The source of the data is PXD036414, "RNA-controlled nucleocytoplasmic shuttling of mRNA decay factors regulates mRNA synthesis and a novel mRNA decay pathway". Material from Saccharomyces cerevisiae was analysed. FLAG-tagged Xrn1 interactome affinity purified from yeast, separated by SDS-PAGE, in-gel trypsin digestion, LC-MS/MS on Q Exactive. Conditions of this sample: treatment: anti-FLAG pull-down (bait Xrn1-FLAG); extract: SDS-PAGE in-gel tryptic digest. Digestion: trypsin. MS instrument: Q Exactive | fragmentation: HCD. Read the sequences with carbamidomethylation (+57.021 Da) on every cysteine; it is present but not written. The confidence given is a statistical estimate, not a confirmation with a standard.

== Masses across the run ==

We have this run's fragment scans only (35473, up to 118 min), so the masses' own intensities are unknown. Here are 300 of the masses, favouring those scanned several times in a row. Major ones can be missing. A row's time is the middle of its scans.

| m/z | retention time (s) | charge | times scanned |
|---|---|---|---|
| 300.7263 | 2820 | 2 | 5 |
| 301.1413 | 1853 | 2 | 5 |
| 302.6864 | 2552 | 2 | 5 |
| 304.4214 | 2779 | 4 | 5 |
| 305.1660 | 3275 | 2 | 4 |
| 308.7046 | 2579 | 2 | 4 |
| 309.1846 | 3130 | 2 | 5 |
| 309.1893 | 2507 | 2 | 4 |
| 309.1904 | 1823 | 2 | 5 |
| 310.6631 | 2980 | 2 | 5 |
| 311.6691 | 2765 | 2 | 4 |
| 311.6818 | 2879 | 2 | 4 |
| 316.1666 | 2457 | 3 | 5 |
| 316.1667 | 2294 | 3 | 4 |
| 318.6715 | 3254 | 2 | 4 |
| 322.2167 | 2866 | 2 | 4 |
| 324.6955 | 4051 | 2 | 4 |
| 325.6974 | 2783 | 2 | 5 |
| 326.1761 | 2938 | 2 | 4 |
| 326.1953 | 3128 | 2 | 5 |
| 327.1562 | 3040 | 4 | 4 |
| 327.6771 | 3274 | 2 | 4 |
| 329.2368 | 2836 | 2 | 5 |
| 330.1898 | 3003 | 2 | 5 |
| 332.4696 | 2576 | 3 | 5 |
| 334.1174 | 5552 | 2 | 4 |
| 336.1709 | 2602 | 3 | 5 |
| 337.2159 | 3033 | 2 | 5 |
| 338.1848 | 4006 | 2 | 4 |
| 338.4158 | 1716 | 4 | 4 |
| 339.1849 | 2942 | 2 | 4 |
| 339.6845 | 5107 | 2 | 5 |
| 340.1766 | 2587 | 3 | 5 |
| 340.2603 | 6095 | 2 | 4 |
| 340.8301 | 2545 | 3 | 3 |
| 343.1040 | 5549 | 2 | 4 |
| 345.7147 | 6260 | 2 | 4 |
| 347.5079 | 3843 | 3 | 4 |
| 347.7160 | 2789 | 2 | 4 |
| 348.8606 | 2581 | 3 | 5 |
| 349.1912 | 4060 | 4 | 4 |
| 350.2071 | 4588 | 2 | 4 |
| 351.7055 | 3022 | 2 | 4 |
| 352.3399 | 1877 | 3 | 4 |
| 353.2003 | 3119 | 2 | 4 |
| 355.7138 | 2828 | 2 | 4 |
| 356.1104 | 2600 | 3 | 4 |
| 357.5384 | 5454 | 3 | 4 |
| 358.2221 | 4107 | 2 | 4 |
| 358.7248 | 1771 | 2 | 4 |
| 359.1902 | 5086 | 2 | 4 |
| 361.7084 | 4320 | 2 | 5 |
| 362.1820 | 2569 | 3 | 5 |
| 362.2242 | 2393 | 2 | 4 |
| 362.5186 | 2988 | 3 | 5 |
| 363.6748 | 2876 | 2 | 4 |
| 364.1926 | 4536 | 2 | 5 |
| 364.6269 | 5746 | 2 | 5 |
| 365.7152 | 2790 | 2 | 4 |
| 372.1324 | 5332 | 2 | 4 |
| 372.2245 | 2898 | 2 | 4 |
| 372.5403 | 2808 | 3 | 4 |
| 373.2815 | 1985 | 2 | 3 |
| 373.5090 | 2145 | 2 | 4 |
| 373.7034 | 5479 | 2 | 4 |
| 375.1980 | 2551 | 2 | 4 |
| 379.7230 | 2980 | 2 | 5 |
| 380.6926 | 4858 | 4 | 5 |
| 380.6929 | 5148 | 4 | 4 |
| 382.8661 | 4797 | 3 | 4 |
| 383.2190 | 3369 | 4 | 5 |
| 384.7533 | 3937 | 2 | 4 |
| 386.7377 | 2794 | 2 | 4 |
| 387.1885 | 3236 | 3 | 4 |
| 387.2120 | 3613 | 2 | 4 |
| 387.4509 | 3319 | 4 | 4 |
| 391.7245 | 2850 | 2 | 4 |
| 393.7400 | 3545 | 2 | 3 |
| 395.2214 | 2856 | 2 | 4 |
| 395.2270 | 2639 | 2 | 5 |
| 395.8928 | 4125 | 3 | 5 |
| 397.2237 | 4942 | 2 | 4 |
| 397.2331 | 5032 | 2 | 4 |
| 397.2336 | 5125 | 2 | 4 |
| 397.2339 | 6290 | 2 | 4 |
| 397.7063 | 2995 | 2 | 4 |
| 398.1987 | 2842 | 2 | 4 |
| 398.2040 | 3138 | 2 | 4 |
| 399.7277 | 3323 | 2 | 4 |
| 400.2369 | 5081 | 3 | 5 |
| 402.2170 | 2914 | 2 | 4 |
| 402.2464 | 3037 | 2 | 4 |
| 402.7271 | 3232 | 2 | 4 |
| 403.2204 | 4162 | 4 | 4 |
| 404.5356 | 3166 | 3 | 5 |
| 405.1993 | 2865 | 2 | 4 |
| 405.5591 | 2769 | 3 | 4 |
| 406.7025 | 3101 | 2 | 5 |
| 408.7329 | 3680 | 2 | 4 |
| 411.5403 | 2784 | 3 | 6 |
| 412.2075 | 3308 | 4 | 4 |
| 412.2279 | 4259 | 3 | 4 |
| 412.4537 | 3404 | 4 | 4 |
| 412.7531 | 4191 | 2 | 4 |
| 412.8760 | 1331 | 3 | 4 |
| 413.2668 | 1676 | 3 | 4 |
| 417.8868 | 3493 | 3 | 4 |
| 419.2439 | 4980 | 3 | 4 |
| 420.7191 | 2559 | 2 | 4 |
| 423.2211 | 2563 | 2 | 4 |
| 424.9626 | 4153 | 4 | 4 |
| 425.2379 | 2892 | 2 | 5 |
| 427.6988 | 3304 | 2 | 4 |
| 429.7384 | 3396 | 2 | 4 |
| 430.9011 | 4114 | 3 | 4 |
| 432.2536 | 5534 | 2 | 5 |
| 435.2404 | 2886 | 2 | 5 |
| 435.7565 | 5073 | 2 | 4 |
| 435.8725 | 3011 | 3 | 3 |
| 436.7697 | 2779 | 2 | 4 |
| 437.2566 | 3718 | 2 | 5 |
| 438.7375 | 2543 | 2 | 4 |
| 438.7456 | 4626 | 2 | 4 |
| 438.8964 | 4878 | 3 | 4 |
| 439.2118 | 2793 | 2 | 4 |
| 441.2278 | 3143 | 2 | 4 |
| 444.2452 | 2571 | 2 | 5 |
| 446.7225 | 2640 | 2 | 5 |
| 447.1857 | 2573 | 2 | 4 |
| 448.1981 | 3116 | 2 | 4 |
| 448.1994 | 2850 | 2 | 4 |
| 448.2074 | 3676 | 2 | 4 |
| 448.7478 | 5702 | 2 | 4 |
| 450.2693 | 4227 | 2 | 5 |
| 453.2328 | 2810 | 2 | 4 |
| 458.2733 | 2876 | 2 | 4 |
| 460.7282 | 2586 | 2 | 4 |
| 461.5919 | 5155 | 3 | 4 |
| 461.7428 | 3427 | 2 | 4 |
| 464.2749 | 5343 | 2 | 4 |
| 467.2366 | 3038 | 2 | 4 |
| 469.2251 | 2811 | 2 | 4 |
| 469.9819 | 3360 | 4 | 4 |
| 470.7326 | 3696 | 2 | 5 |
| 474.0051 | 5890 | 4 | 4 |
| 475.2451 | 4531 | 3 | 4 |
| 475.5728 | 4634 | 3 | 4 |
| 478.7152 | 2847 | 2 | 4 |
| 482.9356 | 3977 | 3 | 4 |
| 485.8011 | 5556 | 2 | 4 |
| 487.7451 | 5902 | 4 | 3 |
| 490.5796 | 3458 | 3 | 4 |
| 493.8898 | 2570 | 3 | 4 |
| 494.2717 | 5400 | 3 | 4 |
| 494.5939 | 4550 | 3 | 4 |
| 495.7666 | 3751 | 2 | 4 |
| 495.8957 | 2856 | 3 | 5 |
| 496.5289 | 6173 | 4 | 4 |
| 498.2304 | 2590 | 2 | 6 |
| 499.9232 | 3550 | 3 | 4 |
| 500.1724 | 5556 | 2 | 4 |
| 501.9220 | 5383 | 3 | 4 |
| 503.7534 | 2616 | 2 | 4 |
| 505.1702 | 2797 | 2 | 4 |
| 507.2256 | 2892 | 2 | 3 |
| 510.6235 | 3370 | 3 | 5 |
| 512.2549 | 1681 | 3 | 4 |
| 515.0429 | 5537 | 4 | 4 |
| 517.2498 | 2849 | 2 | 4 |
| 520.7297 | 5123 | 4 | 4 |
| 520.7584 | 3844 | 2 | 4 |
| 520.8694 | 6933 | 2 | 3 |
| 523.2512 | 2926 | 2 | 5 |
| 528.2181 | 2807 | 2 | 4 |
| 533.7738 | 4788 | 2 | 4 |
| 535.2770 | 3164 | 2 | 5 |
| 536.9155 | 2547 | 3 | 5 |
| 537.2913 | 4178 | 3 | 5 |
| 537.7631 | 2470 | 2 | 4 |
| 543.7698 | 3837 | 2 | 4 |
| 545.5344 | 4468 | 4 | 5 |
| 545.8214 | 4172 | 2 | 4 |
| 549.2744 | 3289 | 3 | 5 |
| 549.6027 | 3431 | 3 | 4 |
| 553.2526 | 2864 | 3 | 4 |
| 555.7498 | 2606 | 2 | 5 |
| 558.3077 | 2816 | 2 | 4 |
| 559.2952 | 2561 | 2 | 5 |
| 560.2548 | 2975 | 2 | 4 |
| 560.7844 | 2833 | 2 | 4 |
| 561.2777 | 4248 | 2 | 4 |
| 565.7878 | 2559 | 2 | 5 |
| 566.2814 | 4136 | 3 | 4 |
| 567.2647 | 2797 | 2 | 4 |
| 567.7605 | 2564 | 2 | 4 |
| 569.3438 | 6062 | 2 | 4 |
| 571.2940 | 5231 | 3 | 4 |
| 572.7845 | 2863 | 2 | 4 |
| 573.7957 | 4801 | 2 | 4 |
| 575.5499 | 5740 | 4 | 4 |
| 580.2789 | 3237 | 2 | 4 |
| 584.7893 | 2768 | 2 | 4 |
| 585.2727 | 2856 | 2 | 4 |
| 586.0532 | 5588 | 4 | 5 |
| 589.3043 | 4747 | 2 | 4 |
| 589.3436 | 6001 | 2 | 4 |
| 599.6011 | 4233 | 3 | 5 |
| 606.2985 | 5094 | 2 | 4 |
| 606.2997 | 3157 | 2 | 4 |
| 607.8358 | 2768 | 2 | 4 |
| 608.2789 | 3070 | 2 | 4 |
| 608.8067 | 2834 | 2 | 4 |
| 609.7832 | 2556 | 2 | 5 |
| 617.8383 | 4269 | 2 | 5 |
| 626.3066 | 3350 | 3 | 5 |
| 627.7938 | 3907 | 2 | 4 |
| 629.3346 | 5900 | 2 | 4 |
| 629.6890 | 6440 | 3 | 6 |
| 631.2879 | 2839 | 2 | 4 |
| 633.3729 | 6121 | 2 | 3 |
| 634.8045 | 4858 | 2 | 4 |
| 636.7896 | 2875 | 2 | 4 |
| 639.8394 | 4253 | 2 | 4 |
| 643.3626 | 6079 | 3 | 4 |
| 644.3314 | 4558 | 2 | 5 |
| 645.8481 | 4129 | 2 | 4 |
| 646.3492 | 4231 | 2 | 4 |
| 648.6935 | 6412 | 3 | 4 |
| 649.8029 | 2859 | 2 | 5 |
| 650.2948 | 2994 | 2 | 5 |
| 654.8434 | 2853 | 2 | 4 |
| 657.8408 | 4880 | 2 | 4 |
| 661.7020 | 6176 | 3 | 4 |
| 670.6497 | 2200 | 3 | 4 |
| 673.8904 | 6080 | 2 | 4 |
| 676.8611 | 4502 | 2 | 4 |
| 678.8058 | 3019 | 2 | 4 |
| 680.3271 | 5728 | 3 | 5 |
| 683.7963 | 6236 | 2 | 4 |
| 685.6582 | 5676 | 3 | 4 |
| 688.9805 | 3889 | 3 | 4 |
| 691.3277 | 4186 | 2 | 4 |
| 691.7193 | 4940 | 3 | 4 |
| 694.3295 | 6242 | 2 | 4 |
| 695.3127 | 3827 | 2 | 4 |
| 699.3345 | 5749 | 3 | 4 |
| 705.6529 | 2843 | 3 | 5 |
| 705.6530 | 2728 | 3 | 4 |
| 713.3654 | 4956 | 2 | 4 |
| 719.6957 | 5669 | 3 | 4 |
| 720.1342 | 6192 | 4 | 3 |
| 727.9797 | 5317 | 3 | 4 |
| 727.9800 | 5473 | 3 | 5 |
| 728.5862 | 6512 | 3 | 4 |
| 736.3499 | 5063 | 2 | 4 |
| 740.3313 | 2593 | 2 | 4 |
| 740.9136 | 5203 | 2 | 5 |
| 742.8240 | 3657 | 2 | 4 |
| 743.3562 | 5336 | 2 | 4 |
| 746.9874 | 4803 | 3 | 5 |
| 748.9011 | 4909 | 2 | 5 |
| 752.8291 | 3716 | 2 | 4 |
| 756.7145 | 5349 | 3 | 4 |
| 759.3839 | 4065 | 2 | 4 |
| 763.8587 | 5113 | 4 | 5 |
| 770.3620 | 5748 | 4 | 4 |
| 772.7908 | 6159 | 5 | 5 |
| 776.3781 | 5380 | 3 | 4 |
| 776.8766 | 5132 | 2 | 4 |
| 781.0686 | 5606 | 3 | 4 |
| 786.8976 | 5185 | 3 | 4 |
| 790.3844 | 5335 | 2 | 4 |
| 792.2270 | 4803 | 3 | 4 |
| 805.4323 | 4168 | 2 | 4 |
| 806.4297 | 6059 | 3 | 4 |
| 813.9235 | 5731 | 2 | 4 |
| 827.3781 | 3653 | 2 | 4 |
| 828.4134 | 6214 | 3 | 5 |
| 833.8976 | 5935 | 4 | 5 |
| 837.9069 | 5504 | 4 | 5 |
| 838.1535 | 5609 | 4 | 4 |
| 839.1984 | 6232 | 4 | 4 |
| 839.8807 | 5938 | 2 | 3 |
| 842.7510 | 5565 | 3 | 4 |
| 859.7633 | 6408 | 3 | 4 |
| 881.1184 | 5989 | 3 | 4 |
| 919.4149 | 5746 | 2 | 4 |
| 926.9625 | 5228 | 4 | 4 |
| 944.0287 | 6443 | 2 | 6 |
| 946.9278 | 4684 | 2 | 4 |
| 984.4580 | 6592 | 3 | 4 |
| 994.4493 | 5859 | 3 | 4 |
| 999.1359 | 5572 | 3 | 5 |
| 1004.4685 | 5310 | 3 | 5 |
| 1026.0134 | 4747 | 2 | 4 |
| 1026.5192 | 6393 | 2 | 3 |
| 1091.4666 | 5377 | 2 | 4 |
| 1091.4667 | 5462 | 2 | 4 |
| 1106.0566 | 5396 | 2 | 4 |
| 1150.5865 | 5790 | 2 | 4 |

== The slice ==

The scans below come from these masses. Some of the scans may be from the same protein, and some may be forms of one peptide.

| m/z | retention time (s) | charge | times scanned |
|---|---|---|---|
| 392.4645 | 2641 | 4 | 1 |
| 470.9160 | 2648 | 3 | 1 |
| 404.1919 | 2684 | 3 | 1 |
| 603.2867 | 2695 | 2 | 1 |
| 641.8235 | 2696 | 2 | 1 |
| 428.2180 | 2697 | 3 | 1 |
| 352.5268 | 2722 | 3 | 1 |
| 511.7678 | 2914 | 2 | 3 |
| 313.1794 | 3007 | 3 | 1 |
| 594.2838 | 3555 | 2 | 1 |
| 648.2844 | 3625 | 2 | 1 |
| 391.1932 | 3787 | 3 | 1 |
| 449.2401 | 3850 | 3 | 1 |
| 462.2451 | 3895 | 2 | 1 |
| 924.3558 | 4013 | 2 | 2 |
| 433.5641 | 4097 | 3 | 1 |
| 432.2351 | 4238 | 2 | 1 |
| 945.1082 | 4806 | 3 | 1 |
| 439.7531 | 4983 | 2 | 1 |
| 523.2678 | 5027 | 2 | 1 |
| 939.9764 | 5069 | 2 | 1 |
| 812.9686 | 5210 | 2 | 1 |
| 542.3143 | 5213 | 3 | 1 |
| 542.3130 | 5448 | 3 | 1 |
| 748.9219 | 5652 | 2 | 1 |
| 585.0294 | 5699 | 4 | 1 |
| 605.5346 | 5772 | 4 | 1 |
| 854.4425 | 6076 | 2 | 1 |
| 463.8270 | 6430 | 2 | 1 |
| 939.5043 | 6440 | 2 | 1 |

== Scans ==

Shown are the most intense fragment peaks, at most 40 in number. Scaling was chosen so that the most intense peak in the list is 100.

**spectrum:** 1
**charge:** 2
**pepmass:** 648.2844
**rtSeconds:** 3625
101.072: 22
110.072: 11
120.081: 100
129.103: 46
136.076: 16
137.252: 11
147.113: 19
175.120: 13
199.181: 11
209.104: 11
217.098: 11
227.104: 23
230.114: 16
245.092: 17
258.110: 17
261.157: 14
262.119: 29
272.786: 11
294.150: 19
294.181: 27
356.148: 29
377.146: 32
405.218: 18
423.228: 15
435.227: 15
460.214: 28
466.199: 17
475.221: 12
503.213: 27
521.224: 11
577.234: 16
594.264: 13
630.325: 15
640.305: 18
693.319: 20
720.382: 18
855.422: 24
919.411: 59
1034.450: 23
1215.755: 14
Peaks accounted for: 147.113 = y_1 +K, 294.150 = y_2 +M(ox), 466.199 = y_4 +GD, 594.264 = y_5 +Q, 693.319 = y_6 +V, 919.411 = y_8 +PE, 460.214 = y_8²⁺, 1034.450 = y_9 +D, 262.119 = b_2 +FN, 377.146 = b_3 +D, 129.103 = y_1-H2O, 577.234 = y_5-NH3, 855.422 = y_8-CH4SO, 245.092 = b_2-NH3, 227.104 = int. PE, 101.072 = imm Q, 120.081 = imm F
Interpretation: FNDPEVQGDM(ox)K
Chance of being right: 99%
Source protein: Heat shock protein SSA2 (SSA2, P10592)

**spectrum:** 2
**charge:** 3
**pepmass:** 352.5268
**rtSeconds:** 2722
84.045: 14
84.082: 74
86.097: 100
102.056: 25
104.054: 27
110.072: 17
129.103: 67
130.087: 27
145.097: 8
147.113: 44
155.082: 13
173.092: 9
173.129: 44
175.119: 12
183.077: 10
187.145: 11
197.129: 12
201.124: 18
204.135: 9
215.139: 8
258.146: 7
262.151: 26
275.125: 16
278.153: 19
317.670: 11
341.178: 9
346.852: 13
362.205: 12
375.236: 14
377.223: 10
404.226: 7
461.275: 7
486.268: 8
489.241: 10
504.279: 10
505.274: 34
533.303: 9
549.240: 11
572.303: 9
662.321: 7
Peaks accounted for: 147.113 = y_1 +K, 278.153 = y_2 +M, 377.223 = y_3 +V, 129.103 = y_1-H2O, 130.087 = y_1-NH3, 549.240 = b_5-NH3, 275.125 = b_5-NH3²⁺, 662.321 = b_6-NH3, 346.852 = precursor-NH3³⁺, 84.045 = imm E-H2O, 84.082 = imm K-NH3, 86.097 = imm L/I, 102.056 = imm E, 104.054 = imm M, 110.072 = imm H
Interpretation: KGHENIVMK
Chance of being right: 90%
Source protein: Sister chromatid cohesion protein PDS5 (PDS5, Q04264)

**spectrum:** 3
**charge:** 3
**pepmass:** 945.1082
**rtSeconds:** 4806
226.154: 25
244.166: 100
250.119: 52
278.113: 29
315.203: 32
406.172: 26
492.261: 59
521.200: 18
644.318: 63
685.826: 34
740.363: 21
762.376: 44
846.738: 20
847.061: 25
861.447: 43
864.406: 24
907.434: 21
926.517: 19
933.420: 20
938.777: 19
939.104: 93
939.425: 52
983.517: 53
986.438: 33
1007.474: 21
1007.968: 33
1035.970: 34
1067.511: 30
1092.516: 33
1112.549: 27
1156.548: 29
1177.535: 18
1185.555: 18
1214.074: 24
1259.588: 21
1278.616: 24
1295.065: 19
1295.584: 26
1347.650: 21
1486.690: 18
Peaks accounted for: 244.166 = y_2 +PK, 315.203 = y_3 +A, 983.517 = y_9, 492.261 = y_9²⁺, 1112.549 = y_10 +E, 685.826 = y_12²⁺ +EE, 864.406 = y_15²⁺ +EID, 986.438 = y_17²⁺ +ED, 1035.970 = y_18²⁺ +V, 1092.516 = y_19²⁺ +L, 1214.074 = y_21²⁺ +DK, 278.113 = b_2 +NY, 406.172 = b_3 +Q, 521.200 = b_4 +D, 762.376 = b_6 +KL, 861.447 = b_7 +V, 1347.650 = b_11, 1295.065 = b_22²⁺, 226.154 = y_2-H2O, 250.119 = a_2, 938.777 = precursor-H2O³⁺, 939.104 = precursor-NH3³⁺
Interpretation: NYQDKLVEDEIDEEEGPQKEEAPK as its M+1 isotope
Chance of being right: 99%
Source protein: Sister chromatid cohesion protein PDS5 (PDS5, Q04264)

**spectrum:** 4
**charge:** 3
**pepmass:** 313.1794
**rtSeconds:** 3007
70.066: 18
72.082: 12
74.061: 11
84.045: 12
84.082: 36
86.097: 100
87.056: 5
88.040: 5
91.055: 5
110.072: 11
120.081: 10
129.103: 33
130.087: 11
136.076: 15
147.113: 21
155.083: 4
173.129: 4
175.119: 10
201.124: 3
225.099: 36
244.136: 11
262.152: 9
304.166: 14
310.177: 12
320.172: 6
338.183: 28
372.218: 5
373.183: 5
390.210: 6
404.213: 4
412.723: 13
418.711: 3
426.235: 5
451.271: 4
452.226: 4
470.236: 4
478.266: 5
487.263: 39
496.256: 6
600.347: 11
Peaks accounted for: 175.119 = y_1 +R, 262.152 = y_2 +S, 390.210 = y_3 +Q, 487.263 = y_4 +P, 244.136 = y_4²⁺, 600.347 = y_5 +I, 412.723 = y_7²⁺ +SH, 201.124 = b_2 +LS, 338.183 = b_3 +H, 451.271 = b_4 +I, 373.183 = y_3-NH3, 470.236 = y_4-NH3, 404.213 = y_7-NH3²⁺, 320.172 = b_3-H2O, 173.129 = a_2, 225.099 = int. SH, 426.235 = int. IPQS, 70.066 = imm P, 84.045 = imm Q-NH3, 86.097 = imm L/I, 110.072 = imm H
Interpretation: LSHIPQSR
Chance of being right: 99%
Source protein: Uncharacterized protein YOL098C (YOL098C, Q12496)

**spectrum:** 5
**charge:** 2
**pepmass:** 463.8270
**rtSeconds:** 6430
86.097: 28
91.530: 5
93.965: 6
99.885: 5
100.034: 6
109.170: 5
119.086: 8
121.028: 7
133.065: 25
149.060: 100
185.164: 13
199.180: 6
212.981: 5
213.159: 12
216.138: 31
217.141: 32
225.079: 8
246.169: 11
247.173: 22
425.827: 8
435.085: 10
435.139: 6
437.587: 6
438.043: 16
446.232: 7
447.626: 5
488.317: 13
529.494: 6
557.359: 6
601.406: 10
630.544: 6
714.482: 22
Peaks accounted for: 488.317 = y_4, 601.406 = y_5 +L, 714.482 = y_6 +L, 213.159 = b_2 +VL, 185.164 = a_2, 86.097 = imm L/I
Interpretation: VLLLSLLR
Chance of being right: 90%
Source protein: Peroxisomal membrane protein PEX25 (PEX25, Q02969)

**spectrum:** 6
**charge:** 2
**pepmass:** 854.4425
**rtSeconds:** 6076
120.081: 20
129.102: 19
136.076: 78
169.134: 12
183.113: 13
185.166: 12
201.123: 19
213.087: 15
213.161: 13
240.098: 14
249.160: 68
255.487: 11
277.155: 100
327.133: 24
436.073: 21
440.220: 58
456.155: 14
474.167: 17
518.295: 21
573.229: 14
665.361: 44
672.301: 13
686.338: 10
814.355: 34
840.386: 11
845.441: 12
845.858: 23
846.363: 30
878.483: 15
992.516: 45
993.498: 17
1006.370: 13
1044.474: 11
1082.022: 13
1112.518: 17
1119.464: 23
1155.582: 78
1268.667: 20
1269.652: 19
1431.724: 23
Peaks accounted for: 518.295 = y_5, 665.361 = y_6 +F, 878.483 = y_8 +NV, 992.516 = y_9 +N, 1155.582 = y_10 +Y, 1268.667 = y_11 +I, 1431.724 = y_12 +Y, 277.155 = b_2 +IY, 440.220 = b_3 +Y, 129.102 = y_1-H2O, 249.160 = a_2, 845.441 = precursor-H2O²⁺, 183.113 = int. SL-H2O, 201.123 = int. SL, 327.133 = int. YY, 120.081 = imm F, 136.076 = imm Y
Interpretation: IYYIYNNVFGNSLK
Chance of being right: 99%
Source protein: Dynamin-related protein DNM1 (DNM1, P54861)

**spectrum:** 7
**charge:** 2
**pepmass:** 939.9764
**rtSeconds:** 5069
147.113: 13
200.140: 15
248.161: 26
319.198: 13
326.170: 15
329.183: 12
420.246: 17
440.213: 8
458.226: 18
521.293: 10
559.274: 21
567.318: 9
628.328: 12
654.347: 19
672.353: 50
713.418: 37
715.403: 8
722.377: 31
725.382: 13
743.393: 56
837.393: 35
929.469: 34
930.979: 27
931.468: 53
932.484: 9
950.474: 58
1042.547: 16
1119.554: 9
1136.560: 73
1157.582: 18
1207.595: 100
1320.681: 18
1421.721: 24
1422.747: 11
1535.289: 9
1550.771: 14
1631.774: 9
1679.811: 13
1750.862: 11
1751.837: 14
Peaks accounted for: 147.113 = y_1 +K, 248.161 = y_2 +T, 319.198 = y_3 +A, 420.246 = y_4 +T, 521.293 = y_5 +T, 722.377 = y_7 +SN, 837.393 = y_8 +D, 950.474 = y_9 +L, 1136.560 = y_10 +W, 1207.595 = y_11 +A, 1320.681 = y_12 +I, 1421.721 = y_13 +T, 1550.771 = y_14 +E, 1679.811 = y_15 +E, 1750.862 = y_16 +A, 200.140 = b_2 +KA, 329.183 = b_3 +E, 458.226 = b_4 +E, 559.274 = b_5 +T, 672.353 = b_6 +I, 743.393 = b_7 +A, 929.469 = b_8 +W, 1042.547 = b_9 +L, 1157.582 = b_10 +D, 1631.774 = b_15, 440.213 = b_4-H2O, 654.347 = b_6-H2O, 725.382 = b_7-H2O, 715.403 = a_7, 930.979 = precursor-H2O²⁺, 931.468 = precursor-NH3²⁺
Interpretation: KAEETIAWLDSNTTATK
Chance of being right: 99%
Source protein: Heat shock protein SSA2 (SSA2, P10592)

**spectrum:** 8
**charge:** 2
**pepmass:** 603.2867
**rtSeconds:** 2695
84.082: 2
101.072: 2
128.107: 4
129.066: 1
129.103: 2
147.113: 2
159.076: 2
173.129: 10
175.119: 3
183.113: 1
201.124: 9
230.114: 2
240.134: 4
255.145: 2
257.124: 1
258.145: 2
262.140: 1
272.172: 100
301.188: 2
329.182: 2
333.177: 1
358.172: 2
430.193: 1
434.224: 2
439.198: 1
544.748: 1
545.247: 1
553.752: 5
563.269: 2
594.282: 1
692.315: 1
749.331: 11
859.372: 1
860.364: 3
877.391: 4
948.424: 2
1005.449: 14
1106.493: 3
Peaks accounted for: 147.113 = y_1 +K, 262.140 = y_2 +D, 333.177 = y_3 +A, 434.224 = y_4 +T, 563.269 = y_5 +E, 692.315 = y_6 +E, 749.331 = y_7 +G, 877.391 = y_8 +Q, 439.198 = y_8²⁺, 948.424 = y_9 +A, 1005.449 = y_10 +G, 1106.493 = y_11 +T, 553.752 = y_11²⁺, 201.124 = b_2 +VT, 258.145 = b_3 +G, 329.182 = b_4 +A, 129.103 = y_1-H2O, 859.372 = y_8-H2O, 860.364 = y_8-NH3, 430.193 = y_8-H2O²⁺, 544.748 = y_11-H2O²⁺, 183.113 = b_2-H2O, 240.134 = b_3-H2O, 173.129 = a_2, 301.188 = a_4, 594.282 = precursor-H2O²⁺, 129.066 = int. GA, 159.076 = int. TG, 230.114 = int. TGA, 257.124 = int. GAQ, 358.172 = int. TGAQ, 84.082 = imm K-NH3, 101.072 = imm Q, 545.247 = y_11-H2O²⁺ M+1
Interpretation: VTGAQGEETADK
Chance of being right: 99%
Source protein: tRNA pseudouridine synthase 1 (PUS1, Q12211)

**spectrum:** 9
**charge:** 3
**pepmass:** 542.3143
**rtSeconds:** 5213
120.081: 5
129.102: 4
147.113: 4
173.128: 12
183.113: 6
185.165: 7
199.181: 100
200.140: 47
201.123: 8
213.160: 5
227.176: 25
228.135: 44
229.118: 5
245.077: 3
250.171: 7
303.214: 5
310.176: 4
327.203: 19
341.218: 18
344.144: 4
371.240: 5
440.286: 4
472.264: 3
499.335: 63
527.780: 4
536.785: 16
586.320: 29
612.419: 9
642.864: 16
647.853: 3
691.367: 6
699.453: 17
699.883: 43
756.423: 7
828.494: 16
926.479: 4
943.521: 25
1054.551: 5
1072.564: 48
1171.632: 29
Peaks accounted for: 147.113 = y_1 +K, 303.214 = y_2 +R, 499.335 = y_4 +PV, 250.171 = y_4²⁺, 612.419 = y_5 +L, 699.453 = y_6 +S, 828.494 = y_7 +E, 943.521 = y_8 +D, 472.264 = y_8²⁺, 1072.564 = y_9 +E, 536.785 = y_9²⁺, 1171.632 = y_10 +V, 586.320 = y_10²⁺, 642.864 = y_11²⁺ +L, 699.883 = y_12²⁺ +N, 756.423 = y_13²⁺ +I, 227.176 = b_2 +LI, 341.218 = b_3 +N, 926.479 = b_8, 129.102 = y_1-H2O, 1054.551 = y_9-H2O, 527.780 = y_9-H2O²⁺, 691.367 = y_12-NH3²⁺, 199.181 = a_2, 173.128 = int. SL-CO, 183.113 = int. SL-H2O, 185.165 = int. LV-CO, 200.140 = int. IN-CO, 201.123 = int. SL, 213.160 = int. LV, 228.135 = int. IN, 229.118 = int. VE, 245.077 = int. ED, 327.203 = int. NLV, 344.144 = int. VED, 440.286 = int. INLV
Interpretation: LINLVEDESLPVRK
Chance of being right: 99%
Source protein: Sister chromatid cohesion protein PDS5 (PDS5, Q04264)

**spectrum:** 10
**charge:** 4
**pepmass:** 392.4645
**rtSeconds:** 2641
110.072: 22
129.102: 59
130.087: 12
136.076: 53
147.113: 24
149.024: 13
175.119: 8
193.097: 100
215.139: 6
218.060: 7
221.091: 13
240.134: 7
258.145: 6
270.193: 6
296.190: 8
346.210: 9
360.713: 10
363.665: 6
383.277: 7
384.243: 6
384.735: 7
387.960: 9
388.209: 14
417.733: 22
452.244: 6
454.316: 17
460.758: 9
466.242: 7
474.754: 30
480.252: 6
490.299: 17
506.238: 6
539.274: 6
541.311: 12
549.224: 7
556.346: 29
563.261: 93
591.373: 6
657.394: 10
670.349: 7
Peaks accounted for: 147.113 = y_1 +K, 490.299 = y_4 +SQK, 270.193 = b_2 +RL, 383.277 = b_3 +L, 454.316 = b_4 +A, 591.373 = b_5 +H, 296.190 = b_5²⁺, 360.713 = b_6²⁺ +E, 417.733 = b_7²⁺ +N, 474.754 = b_8²⁺ +N, 539.274 = b_9²⁺ +E, 129.102 = y_1-H2O, 130.087 = y_1-NH3, 466.242 = b_8-NH3²⁺, 387.960 = precursor-H2O⁴⁺, 388.209 = precursor-NH3⁴⁺, 110.072 = imm H
Interpretation: RLLAHENNESQKK
Chance of being right: 99%
Source protein: Sister chromatid cohesion protein PDS5 (PDS5, Q04264)

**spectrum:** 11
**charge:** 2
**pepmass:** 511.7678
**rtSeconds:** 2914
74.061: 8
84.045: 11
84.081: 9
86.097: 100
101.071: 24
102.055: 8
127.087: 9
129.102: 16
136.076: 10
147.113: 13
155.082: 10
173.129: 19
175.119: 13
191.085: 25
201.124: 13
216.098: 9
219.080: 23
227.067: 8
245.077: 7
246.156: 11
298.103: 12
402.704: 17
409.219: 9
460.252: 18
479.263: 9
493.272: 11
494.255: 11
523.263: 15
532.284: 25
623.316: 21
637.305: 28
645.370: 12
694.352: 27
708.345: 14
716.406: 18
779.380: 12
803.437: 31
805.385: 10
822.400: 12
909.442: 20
Peaks accounted for: 147.113 = y_1 +K, 460.252 = y_4 +GQQ, 623.316 = y_5 +Y, 694.352 = y_6 +A, 909.442 = y_8 +SQ, 201.124 = b_2 +IS, 129.102 = y_1-H2O, 805.385 = y_7-NH3, 173.129 = a_2, 84.045 = imm Q-NH3, 84.081 = imm K-NH3, 86.097 = imm L/I, 101.071 = imm Q, 136.076 = imm Y
Interpretation: ISQAYGQQK
Chance of being right: 99%
Source protein: tRNA pseudouridine synthase 1 (PUS1, Q12211)
Probable co-eluting peptide: EDAANNYAR/2 at m/z 512.23, with 175.119 = y_1, 245.077 = b_2, 246.156 = y_2, 409.219 = y_3, 523.263 = y_4, 637.305 = y_5, 708.345 = y_6, 779.380 = y_7

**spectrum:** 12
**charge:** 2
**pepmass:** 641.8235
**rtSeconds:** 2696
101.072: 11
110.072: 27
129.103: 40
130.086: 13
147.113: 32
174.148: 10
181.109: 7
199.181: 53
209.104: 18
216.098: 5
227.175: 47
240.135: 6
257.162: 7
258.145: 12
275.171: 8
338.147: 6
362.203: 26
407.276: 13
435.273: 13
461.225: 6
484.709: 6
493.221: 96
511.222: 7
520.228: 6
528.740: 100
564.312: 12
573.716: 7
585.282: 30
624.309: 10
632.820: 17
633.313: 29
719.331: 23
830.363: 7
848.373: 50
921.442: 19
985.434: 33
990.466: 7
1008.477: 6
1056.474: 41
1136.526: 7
Peaks accounted for: 147.113 = y_1 +K, 275.171 = y_2 +Q, 362.203 = y_3 +S, 719.331 = y_6 +NNE, 848.373 = y_7 +E, 985.434 = y_8 +H, 493.221 = y_8²⁺, 1056.474 = y_9 +A, 528.740 = y_9²⁺, 585.282 = y_10²⁺ +L, 227.175 = b_2 +LL, 435.273 = b_4 +AH, 564.312 = b_5 +E, 921.442 = b_8 +NNE, 461.225 = b_8²⁺, 1008.477 = b_9 +S, 1136.526 = b_10 +Q, 129.103 = y_1-H2O, 130.086 = y_1-NH3, 257.162 = y_2-H2O, 258.145 = y_2-NH3, 830.363 = y_7-H2O, 484.709 = y_8-NH3²⁺, 520.228 = y_9-NH3²⁺, 990.466 = b_9-H2O, 199.181 = a_2, 407.276 = a_4, 632.820 = precursor-H2O²⁺, 633.313 = precursor-NH3²⁺, 181.109 = int. AH-CO, 209.104 = int. AH, 216.098 = int. SQ, 338.147 = int. AHE, 101.072 = imm Q, 110.072 = imm H
Interpretation: LLAHENNESQK
Chance of being right: 99%
Source protein: Sister chromatid cohesion protein PDS5 (PDS5, Q04264)

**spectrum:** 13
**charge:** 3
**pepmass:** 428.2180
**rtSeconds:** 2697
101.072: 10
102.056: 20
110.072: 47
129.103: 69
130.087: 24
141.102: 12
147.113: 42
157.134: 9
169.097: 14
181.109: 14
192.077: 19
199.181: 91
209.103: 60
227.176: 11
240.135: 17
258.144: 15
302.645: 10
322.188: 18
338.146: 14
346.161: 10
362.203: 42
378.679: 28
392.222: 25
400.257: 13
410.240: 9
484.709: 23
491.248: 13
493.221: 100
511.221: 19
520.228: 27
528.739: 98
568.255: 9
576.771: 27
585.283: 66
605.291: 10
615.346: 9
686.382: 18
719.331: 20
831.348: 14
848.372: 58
The same neutral mass as scan 12, in a different charge state and at about the same time. Recurring here: that scan's b_2, y_1, y_3, y_6, y_7, y_8²⁺, y_9²⁺ and y_10²⁺.
Peaks accounted for: 147.113 = y_1 +K, 362.203 = y_3 +SQ, 491.248 = y_4 +E, 605.291 = y_5 +N, 719.331 = y_6 +N, 848.372 = y_7 +E, 493.221 = y_8²⁺ +H, 528.739 = y_9²⁺ +A, 585.283 = y_10²⁺ +L, 227.176 = b_2 +LL, 129.103 = y_1-H2O, 130.087 = y_1-NH3, 258.144 = y_2-NH3, 831.348 = y_7-NH3, 484.709 = y_8-NH3²⁺, 520.228 = y_9-NH3²⁺, 576.771 = y_10-NH3²⁺, 199.181 = a_2, 181.109 = int. AH-CO, 209.103 = int. AH, 322.188 = int. LAH, 338.146 = int. AHE, 101.072 = imm Q, 102.056 = imm E, 110.072 = imm H
Interpretation: LLAHENNESQK
Chance of being right: 99%
Source protein: Sister chromatid cohesion protein PDS5 (PDS5, Q04264)

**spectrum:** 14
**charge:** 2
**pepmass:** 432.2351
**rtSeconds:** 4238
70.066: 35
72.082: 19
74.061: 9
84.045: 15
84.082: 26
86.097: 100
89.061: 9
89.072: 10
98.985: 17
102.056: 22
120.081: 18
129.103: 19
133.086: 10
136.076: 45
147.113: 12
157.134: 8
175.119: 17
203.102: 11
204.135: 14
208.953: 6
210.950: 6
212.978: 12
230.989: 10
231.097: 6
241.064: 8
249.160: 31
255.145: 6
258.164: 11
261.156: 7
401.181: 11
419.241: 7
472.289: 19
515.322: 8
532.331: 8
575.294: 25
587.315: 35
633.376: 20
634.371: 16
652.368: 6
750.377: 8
Peaks accounted for: 175.119 = y_1 +R, 472.289 = y_4 +SLP, 587.315 = y_5 +D, 750.377 = y_6 +Y, 255.145 = y_2-NH3, 249.160 = a_2, 70.066 = imm P, 86.097 = imm L/I, 136.076 = imm Y
Interpretation: LYDSLPR
Chance of being right: 99%
Source protein: Suppressor of glycerol defect protein 1 (SGD1, Q06132)

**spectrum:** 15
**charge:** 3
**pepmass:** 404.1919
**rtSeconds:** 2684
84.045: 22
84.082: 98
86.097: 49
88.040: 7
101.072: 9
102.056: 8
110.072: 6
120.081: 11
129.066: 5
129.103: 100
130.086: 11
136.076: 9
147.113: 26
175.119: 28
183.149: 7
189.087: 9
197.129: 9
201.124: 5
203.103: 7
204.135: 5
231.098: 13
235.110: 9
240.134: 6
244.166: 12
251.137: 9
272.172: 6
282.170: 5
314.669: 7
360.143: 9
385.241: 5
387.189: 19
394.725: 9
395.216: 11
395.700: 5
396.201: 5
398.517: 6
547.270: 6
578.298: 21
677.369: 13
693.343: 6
Peaks accounted for: 147.113 = y_1 +K, 129.103 = y_1-H2O, 130.086 = y_1-NH3, 251.137 = y_4-H2O²⁺, 398.517 = precursor-NH3³⁺, 84.045 = imm E-H2O, 84.082 = imm K-NH3, 88.040 = imm D, 102.056 = imm E, 120.081 = imm F
Interpretation: KADFDDEKDK
Chance of being right: 60%
Other candidates: TEECEKVSTK 10%
Different peptides fit this precursor.
Source protein: tRNA pseudouridine synthase 1 (PUS1, Q12211), if the peptide is right

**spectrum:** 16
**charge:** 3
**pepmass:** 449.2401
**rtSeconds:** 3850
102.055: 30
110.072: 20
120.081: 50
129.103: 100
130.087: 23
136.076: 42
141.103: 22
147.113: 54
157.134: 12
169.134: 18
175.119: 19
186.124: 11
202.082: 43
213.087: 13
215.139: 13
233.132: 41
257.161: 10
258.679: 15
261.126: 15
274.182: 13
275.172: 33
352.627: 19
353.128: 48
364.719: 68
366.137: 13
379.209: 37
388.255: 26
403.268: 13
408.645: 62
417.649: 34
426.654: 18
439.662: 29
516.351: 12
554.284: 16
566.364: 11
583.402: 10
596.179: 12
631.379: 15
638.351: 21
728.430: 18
Peaks accounted for: 147.113 = y_1 +K, 275.172 = y_2 +Q, 403.268 = y_3 +K, 516.351 = y_4 +I, 258.679 = y_4²⁺, 631.379 = y_5 +D, 728.430 = y_6 +P, 364.719 = y_6²⁺, 261.126 = b_2 +M(ox)I, 129.103 = y_1-H2O, 130.087 = y_1-NH3, 257.161 = y_2-H2O, 554.284 = b_5-CH4SO, 233.132 = a_2, 102.055 = imm E
Interpretation: M(ox)IIEDPDIKQK
Chance of being right: 99%
Source protein: tRNA pseudouridine synthase 1 (PUS1, Q12211)

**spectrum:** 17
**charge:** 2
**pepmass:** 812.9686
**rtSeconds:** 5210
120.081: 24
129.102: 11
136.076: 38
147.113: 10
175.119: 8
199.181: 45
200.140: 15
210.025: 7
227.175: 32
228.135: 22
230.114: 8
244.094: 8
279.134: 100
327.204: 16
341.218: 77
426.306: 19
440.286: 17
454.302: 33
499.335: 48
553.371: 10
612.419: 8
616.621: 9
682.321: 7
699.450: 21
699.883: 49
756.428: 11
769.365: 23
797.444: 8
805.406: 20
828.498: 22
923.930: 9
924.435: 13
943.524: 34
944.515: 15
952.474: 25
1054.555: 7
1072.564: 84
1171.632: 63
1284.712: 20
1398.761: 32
The same neutral mass as scan 9, at another charge and at about the same time. Shared peaks include that scan's y_5, y_6, y_7, y_8, y_9, y_10, y_12²⁺ and y_13²⁺.
Peaks accounted for: 147.113 = y_1 +K, 499.335 = y_4 +PVR, 612.419 = y_5 +L, 699.450 = y_6 +S, 828.498 = y_7 +E, 943.524 = y_8 +D, 1072.564 = y_9 +E, 1171.632 = y_10 +V, 1284.712 = y_11 +L, 1398.761 = y_12 +N, 699.883 = y_12²⁺, 756.428 = y_13²⁺ +I, 227.175 = b_2 +LI, 341.218 = b_3 +N, 454.302 = b_4 +L, 553.371 = b_5 +V, 797.444 = b_7 +ED, 129.102 = y_1-H2O, 1054.555 = y_9-H2O, 199.181 = a_2, 426.306 = a_4, 200.140 = int. IN-CO, 228.135 = int. IN, 327.204 = int. NLV, 440.286 = int. INLV
Interpretation: LINLVEDESLPVRK
Chance of being right: 99%
Source protein: Sister chromatid cohesion protein PDS5 (PDS5, Q04264)

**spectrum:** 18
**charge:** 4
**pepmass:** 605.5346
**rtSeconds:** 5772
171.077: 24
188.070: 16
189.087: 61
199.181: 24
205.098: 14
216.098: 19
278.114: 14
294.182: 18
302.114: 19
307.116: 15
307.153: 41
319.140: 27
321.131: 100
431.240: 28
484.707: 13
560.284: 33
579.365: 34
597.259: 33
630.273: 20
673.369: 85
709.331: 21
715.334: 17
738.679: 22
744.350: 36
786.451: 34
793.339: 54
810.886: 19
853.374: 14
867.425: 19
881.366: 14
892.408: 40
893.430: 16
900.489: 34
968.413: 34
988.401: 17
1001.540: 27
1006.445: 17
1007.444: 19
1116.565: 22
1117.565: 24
Peaks accounted for: nothing assigned
Interpretation: none found

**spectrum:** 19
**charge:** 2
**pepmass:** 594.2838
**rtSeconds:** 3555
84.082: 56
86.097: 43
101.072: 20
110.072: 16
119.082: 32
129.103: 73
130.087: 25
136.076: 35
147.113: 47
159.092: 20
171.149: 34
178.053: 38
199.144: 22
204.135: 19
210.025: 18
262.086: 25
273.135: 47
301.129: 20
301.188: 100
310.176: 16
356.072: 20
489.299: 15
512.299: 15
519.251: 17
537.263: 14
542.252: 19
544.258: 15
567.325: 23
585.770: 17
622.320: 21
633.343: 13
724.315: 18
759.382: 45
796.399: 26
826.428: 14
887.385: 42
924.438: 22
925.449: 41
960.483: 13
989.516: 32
Peaks accounted for: 147.113 = y_1 +K, 204.135 = y_2 +G, 301.188 = y_3 +P, 622.320 = y_6 +SAY, 759.382 = y_7 +H, 537.263 = y_9²⁺ +WQ, 301.129 = b_2 +NW, 724.315 = b_6, 887.385 = b_7 +Y, 129.103 = y_1-H2O, 130.087 = y_1-NH3, 273.135 = a_2, 585.770 = precursor-NH3²⁺, 84.082 = imm K-NH3, 101.072 = imm Q, 110.072 = imm H, 136.076 = imm Y, 159.092 = imm W
Interpretation: NWQHSAYPGK
Chance of being right: 99%
Source protein: Sister chromatid cohesion protein PDS5 (PDS5, Q04264)

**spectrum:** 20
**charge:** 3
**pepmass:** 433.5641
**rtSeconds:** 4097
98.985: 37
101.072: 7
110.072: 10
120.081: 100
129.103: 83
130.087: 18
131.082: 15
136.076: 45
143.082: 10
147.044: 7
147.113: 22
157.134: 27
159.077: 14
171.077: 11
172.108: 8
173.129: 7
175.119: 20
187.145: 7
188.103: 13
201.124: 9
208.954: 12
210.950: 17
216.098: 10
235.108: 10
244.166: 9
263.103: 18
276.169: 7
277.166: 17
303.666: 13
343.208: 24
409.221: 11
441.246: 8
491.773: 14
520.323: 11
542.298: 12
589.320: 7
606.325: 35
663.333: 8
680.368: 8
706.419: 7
Peaks accounted for: 147.113 = y_1 +K, 131.082 = y_2²⁺ +N, 606.325 = y_5 +PFT, 303.666 = y_5²⁺, 441.246 = y_7²⁺ +FK, 491.773 = y_8²⁺ +T, 542.298 = y_9²⁺ +T, 216.098 = b_2 +NT, 129.103 = y_1-H2O, 130.087 = y_1-NH3, 188.103 = a_2, 120.081 = imm F
Interpretation: NTTTFKPFTNK
Chance of being right: 99%
Source protein: Pre-rRNA-processing protein RIX1 (RIX1, P38883)

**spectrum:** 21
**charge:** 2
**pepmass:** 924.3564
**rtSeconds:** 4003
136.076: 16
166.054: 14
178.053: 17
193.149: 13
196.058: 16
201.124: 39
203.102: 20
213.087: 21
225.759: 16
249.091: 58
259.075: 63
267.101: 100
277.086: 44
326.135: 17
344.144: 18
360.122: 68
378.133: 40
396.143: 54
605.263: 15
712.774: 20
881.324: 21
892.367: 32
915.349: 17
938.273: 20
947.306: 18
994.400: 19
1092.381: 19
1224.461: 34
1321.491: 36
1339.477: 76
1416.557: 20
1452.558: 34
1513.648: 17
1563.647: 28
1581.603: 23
Peaks accounted for: 267.101 = y_2 +M(ox)T, 396.143 = y_3 +E, 344.144 = b_3 +EVD, 994.400 = b_8, 1224.461 = b_10 +DD, 1339.477 = b_11 +D, 1452.558 = b_12 +I, 1581.603 = b_13 +E, 203.102 = y_2-CH4SO, 249.091 = y_2-H2O, 378.133 = y_3-H2O, 326.135 = b_3-H2O, 201.124 = a_2, 915.349 = precursor-H2O²⁺, 259.075 = int. EM(ox)-H2O, 277.086 = int. EM(ox), 136.076 = imm Y
Interpretation: EVDYKDDEDDDIEM(ox)T
Chance of being right: 90%
Source protein: Sister chromatid cohesion protein PDS5 (PDS5, Q04264)

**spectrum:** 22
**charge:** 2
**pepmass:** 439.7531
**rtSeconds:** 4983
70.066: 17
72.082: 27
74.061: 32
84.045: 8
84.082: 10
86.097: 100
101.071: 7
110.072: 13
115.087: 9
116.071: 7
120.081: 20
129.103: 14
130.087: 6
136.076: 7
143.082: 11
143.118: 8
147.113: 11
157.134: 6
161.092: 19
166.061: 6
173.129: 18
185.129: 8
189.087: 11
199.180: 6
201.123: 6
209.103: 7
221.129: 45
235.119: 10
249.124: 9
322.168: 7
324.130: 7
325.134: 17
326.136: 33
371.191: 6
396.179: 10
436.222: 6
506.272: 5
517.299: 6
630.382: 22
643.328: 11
Peaks accounted for: 147.113 = y_1 +K, 517.299 = y_4 +EQL, 630.382 = y_5 +L, 249.124 = b_2 +TF, 129.103 = y_1-H2O, 130.087 = y_1-NH3, 74.061 = a_1, 221.129 = a_2, 371.191 = int. LEQ, 84.045 = imm E-H2O, 84.082 = imm K-NH3, 86.097 = imm L/I, 101.071 = imm Q, 120.081 = imm F
Interpretation: TFLEQLK
Chance of being right: 90%
Source protein: Sister chromatid cohesion protein PDS5 (PDS5, Q04264)

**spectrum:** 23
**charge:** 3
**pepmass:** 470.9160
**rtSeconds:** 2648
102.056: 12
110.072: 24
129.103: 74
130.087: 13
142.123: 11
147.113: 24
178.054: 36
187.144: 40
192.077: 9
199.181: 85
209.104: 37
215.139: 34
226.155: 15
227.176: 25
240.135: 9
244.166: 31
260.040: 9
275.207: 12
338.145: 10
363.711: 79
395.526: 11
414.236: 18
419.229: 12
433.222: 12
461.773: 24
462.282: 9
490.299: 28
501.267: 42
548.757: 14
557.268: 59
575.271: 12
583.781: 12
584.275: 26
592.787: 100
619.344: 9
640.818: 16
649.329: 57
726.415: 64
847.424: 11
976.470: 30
Relative to scan 12, this peptide measures about 128.09 Da heavier. The peaks in common include scan 12's b_2 and y_1. Shifted by that mass, divided by the ion's charge: that scan's y_3 to 490.299 (y_4 here), y_6 to 847.424 (y_7 here), y_7 to 976.470 (y_8 here), y_8²⁺ to 557.268 (y_9²⁺ here), y_9²⁺ to 592.787 (y_10²⁺ here).
Peaks accounted for: 147.113 = y_1 +K, 275.207 = y_2 +K, 490.299 = y_4 +SQ, 619.344 = y_5 +E, 847.424 = y_7 +NN, 976.470 = y_8 +E, 557.268 = y_9²⁺ +H, 592.787 = y_10²⁺ +A, 395.526 = y_10³⁺, 649.329 = y_11²⁺ +L, 433.222 = y_11³⁺, 227.176 = b_2 +LL, 129.103 = y_1-H2O, 130.087 = y_1-NH3, 548.757 = y_9-NH3²⁺, 583.781 = y_10-H2O²⁺, 584.275 = y_10-NH3²⁺, 640.818 = y_11-NH3²⁺, 199.181 = a_2, 209.104 = int. AH, 338.145 = int. AHE, 102.056 = imm E, 110.072 = imm H
Interpretation: LLAHENNESQKK
Chance of being right: 99%
Source protein: Sister chromatid cohesion protein PDS5 (PDS5, Q04264)

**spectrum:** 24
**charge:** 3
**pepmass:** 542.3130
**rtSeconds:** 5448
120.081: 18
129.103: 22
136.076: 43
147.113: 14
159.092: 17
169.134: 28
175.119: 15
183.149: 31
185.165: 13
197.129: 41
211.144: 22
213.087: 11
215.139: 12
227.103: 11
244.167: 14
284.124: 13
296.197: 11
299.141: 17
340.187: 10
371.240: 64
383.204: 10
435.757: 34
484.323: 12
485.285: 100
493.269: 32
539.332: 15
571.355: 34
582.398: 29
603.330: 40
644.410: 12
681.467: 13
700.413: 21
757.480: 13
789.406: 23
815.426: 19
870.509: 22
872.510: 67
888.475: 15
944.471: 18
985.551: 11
Peaks accounted for: 175.119 = y_1 +R, 371.240 = y_3 +PV, 484.323 = y_4 +L, 571.355 = y_5 +S, 815.426 = y_7 +DE, 944.471 = y_8 +E, 582.398 = b_5, 681.467 = b_6 +V, 169.134 = b_3-H2O²⁺
Interpretation: KLINLVEDESLPVR
Chance of being right: 99%
Source protein: Sister chromatid cohesion protein PDS5 (PDS5, Q04264)

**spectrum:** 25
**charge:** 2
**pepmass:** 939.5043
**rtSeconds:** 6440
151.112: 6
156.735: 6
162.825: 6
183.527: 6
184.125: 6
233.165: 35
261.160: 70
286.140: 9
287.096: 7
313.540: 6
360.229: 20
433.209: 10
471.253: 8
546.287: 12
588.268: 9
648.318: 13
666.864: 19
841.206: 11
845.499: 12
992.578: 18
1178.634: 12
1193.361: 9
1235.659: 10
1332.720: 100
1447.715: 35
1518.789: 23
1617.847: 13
Peaks accounted for: 845.499 = y_7, 992.578 = y_8 +F, 1235.659 = y_10 +NE, 1332.720 = y_11 +P, 666.864 = y_11²⁺, 1447.715 = y_12 +D, 1518.789 = y_13 +A, 1617.847 = y_14 +V, 261.160 = b_2 +IF, 360.229 = b_3 +V, 546.287 = b_5 +AD, 233.165 = a_2, 286.140 = int. VAD, 433.209 = int. FVAD
Interpretation: IFVADPNEFTTELLLR
Chance of being right: 90%
Source protein: Suppressor of glycerol defect protein 1 (SGD1, Q06132)

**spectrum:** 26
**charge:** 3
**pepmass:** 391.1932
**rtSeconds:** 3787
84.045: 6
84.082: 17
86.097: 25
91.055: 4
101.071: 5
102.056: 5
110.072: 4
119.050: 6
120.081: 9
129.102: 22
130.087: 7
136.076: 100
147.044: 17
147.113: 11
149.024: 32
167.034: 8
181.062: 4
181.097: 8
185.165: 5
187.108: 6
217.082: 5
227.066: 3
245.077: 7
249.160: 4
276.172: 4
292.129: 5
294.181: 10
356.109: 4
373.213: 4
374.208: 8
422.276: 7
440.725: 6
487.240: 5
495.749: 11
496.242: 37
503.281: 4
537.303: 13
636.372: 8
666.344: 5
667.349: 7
Peaks accounted for: 147.113 = y_1 +K, 294.181 = y_2 +F, 422.276 = y_3 +K, 537.303 = y_4 +D, 636.372 = y_5 +V, 440.725 = y_7²⁺ +DE, 292.129 = b_2 +YQ, 129.102 = y_1-H2O, 130.087 = y_1-NH3, 276.172 = y_2-H2O, 374.208 = y_6-H2O²⁺, 495.749 = y_8-H2O²⁺, 496.242 = y_8-NH3²⁺, 217.082 = int. DE-CO, 227.066 = int. DE-H2O, 245.077 = int. DE, 84.045 = imm E-H2O, 84.082 = imm K-NH3, 101.071 = imm Q, 102.056 = imm E, 120.081 = imm F, 136.076 = imm Y
Interpretation: YQDEVDKFK
Chance of being right: 99%
Source protein: tRNA pseudouridine synthase 1 (PUS1, Q12211)

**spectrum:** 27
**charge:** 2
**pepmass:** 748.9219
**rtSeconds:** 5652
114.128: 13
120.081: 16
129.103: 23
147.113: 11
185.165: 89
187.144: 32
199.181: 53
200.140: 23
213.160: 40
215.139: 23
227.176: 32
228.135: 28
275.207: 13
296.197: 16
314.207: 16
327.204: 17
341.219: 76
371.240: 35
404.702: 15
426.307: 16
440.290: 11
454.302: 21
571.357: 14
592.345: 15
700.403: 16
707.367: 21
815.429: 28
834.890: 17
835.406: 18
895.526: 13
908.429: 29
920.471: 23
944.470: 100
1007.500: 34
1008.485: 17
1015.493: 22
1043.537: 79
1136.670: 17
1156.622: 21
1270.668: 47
Compared with scan 24, the neutral mass is about 128.09 Da lighter. Shared peaks include scan 24's y_3, y_5, y_7 and y_8. Moved by the same mass: that scan's b_5 to 454.302 (b_4 here).
Peaks accounted for: 371.240 = y_3 +PVR, 571.357 = y_5 +SL, 700.403 = y_6 +E, 815.429 = y_7 +D, 944.470 = y_8 +E, 1043.537 = y_9 +V, 1156.622 = y_10 +L, 1270.668 = y_11 +N, 227.176 = b_2 +LI, 341.219 = b_3 +N, 454.302 = b_4 +L, 199.181 = a_2, 426.307 = a_4, 185.165 = int. LV-CO, 200.140 = int. IN-CO, 213.160 = int. LV, 228.135 = int. IN, 327.204 = int. NLV, 440.290 = int. INLV
Interpretation: LINLVEDESLPVR
Chance of being right: 99%
Source protein: Sister chromatid cohesion protein PDS5 (PDS5, Q04264)

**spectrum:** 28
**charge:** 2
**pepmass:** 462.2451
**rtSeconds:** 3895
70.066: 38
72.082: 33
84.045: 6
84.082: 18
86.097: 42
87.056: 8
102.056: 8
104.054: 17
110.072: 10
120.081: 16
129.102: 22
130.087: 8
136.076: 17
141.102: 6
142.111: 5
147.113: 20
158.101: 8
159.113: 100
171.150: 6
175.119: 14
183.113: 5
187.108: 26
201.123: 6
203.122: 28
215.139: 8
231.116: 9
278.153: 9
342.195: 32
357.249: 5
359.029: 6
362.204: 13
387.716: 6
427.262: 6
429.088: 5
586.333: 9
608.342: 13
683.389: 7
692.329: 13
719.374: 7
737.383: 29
Peaks accounted for: 147.113 = y_1 +K, 362.204 = y_3 +NT, 608.342 = y_5 +FV, 737.383 = y_6 +E, 187.108 = b_2 +SV, 129.102 = y_1-H2O, 130.087 = y_1-NH3, 719.374 = y_6-H2O, 159.113 = a_2, 72.082 = imm V, 84.045 = imm E-H2O, 84.082 = imm K-NH3, 87.056 = imm N, 102.056 = imm E, 120.081 = imm F
Interpretation: SVEFVNTK
Chance of being right: 99%
Source protein: Uncharacterized protein YOL098C (YOL098C, Q12496)

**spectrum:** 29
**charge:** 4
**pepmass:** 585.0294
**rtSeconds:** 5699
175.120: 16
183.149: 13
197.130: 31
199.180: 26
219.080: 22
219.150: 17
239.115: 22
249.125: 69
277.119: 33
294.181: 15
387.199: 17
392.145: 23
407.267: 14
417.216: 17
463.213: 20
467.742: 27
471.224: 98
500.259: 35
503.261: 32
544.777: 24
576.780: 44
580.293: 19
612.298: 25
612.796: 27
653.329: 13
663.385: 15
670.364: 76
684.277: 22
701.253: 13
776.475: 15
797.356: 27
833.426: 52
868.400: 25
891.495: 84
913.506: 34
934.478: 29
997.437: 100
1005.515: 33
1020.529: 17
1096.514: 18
Peaks accounted for: 175.120 = y_1 +R, 500.259 = y_4 +SHT, 670.364 = y_6 +GL, 833.426 = y_7 +Y, 417.216 = y_7²⁺, 934.478 = y_8 +T, 467.742 = y_8²⁺, 1005.515 = y_9 +A, 503.261 = y_9²⁺, 576.780 = y_10²⁺ +M(ox), 612.298 = y_11²⁺ +A, 653.329 = y_18³⁺, 544.777 = y_10-CH4SO²⁺, 684.277 = b_6-H2O, 797.356 = b_7-H2O, 868.400 = b_8-H2O, 997.437 = b_9-H2O, 1096.514 = b_10-H2O, 219.080 = int. AM(ox), 239.115 = int. HT, 612.796 = y_11²⁺ M+1
Interpretation: ESYANHLAEVAM(ox)ATYGLSHTR
Chance of being right: 90%
Source protein: Pleiotropic ABC efflux transporter of multiple drugs (PDR5, P33302)

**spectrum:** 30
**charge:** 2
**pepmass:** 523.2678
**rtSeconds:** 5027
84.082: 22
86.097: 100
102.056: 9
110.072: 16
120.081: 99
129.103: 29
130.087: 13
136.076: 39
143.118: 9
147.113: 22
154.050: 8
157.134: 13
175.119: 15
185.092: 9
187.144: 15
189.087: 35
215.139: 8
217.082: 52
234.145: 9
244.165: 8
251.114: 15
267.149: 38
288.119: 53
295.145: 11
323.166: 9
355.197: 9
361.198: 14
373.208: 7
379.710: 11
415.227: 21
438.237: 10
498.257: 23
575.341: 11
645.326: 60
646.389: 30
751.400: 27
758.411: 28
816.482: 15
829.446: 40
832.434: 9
Peaks accounted for: 175.119 = y_1 +R, 361.198 = y_2 +W, 498.257 = y_3 +H, 645.326 = y_4 +F, 323.166 = y_4²⁺, 758.411 = y_5 +I, 379.710 = y_5²⁺, 829.446 = y_6 +A, 415.227 = y_6²⁺, 217.082 = b_2 +SE, 288.119 = b_3 +A, 189.087 = a_2, 86.097 = imm L/I, 102.056 = imm E, 110.072 = imm H, 120.081 = imm F
Interpretation: SEAIFHWR
Chance of being right: 99%
Source protein: Pleiotropic ABC efflux transporter of multiple drugs (PDR5, P33302) (or a close relative)

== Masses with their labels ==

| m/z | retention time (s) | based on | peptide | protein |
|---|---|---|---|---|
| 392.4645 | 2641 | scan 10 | RLLAHENNESQKK | PDS5 |
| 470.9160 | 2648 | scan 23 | LLAHENNESQKK | PDS5 |
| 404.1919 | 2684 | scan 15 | KADFDDEKDK (uncertain) | PUS1, if the peptide is right |
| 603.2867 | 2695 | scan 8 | VTGAQGEETADK | PUS1 |
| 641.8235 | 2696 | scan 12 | LLAHENNESQK | PDS5 |
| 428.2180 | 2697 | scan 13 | LLAHENNESQK | PDS5 |
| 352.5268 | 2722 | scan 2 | KGHENIVMK | PDS5 |
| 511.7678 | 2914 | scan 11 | ISQAYGQQK | PUS1 |
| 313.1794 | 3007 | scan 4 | LSHIPQSR | YOL098C |
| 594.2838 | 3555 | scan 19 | NWQHSAYPGK | PDS5 |
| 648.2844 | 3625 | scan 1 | FNDPEVQGDM(ox)K | SSA2 |
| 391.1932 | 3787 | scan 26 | YQDEVDKFK | PUS1 |
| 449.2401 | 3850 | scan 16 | M(ox)IIEDPDIKQK | PUS1 |
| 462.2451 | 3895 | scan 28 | SVEFVNTK | YOL098C |
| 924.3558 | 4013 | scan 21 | EVDYKDDEDDDIEM(ox)T | PDS5 |
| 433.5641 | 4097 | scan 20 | NTTTFKPFTNK | RIX1 |
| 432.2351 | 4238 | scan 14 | LYDSLPR | SGD1 |
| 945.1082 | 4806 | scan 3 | NYQDKLVEDEIDEEEGPQKEEAPK as its M+1 isotope | PDS5 |
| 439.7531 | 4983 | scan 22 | TFLEQLK | PDS5 |
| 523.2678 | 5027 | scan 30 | SEAIFHWR | PDR5 (or a close relative) |
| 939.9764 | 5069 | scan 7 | KAEETIAWLDSNTTATK | SSA2 |
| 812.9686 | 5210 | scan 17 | LINLVEDESLPVRK | PDS5 |
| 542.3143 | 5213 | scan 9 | LINLVEDESLPVRK | PDS5 |
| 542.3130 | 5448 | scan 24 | KLINLVEDESLPVR | PDS5 |
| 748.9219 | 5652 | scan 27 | LINLVEDESLPVR | PDS5 |
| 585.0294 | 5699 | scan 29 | ESYANHLAEVAM(ox)ATYGLSHTR | PDR5 |
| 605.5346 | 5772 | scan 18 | no label | - |
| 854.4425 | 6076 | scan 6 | IYYIYNNVFGNSLK | DNM1 |
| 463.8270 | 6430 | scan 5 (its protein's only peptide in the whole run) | VLLLSLLR | PEX25 (rests on one peptide) |
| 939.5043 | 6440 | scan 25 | IFVADPNEFTTELLLR | SGD1 |

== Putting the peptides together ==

- Scans 1 and 7: 2 peptides of Heat shock protein SSA2 (SSA2, P10592). These scans cover residues 76-86 and 568-584 of its 639 residues.
- Scans 2, 3, 9, 10, 12, 13, 17, 19, 21, 22, 23, 24 and 27: 11 peptides of Sister chromatid cohesion protein PDS5 (PDS5, Q04264). These scans cover residues 944-965, 1079-1102, 1130-1139, 1197-1209, 1248-1256 and 1263-1277 of its 1277 residues.
- Scans 4 and 28: 2 peptides of Uncharacterized protein YOL098C (YOL098C, Q12496). These scans cover residues 254-261 and 518-525 of its 1037 residues.
- Scans 8, 11, 16 and 26: 4 peptides of tRNA pseudouridine synthase 1 (PUS1, Q12211). These scans cover residues 148-158, 381-389, 427-435 and 466-477 of its 544 residues. Scan 15 may belong here too.
- Scans 14 and 25: 2 peptides of Suppressor of glycerol defect protein 1 (SGD1, Q06132). These scans cover residues 360-366 and 473-488 of its 899 residues.
- Scans 29 and 30: 2 peptides of Pleiotropic ABC efflux transporter of multiple drugs (PDR5, P33302). These scans cover residues 277-297 and 865-872 of its 1511 residues. 1 of the peptides could also come from a close relative.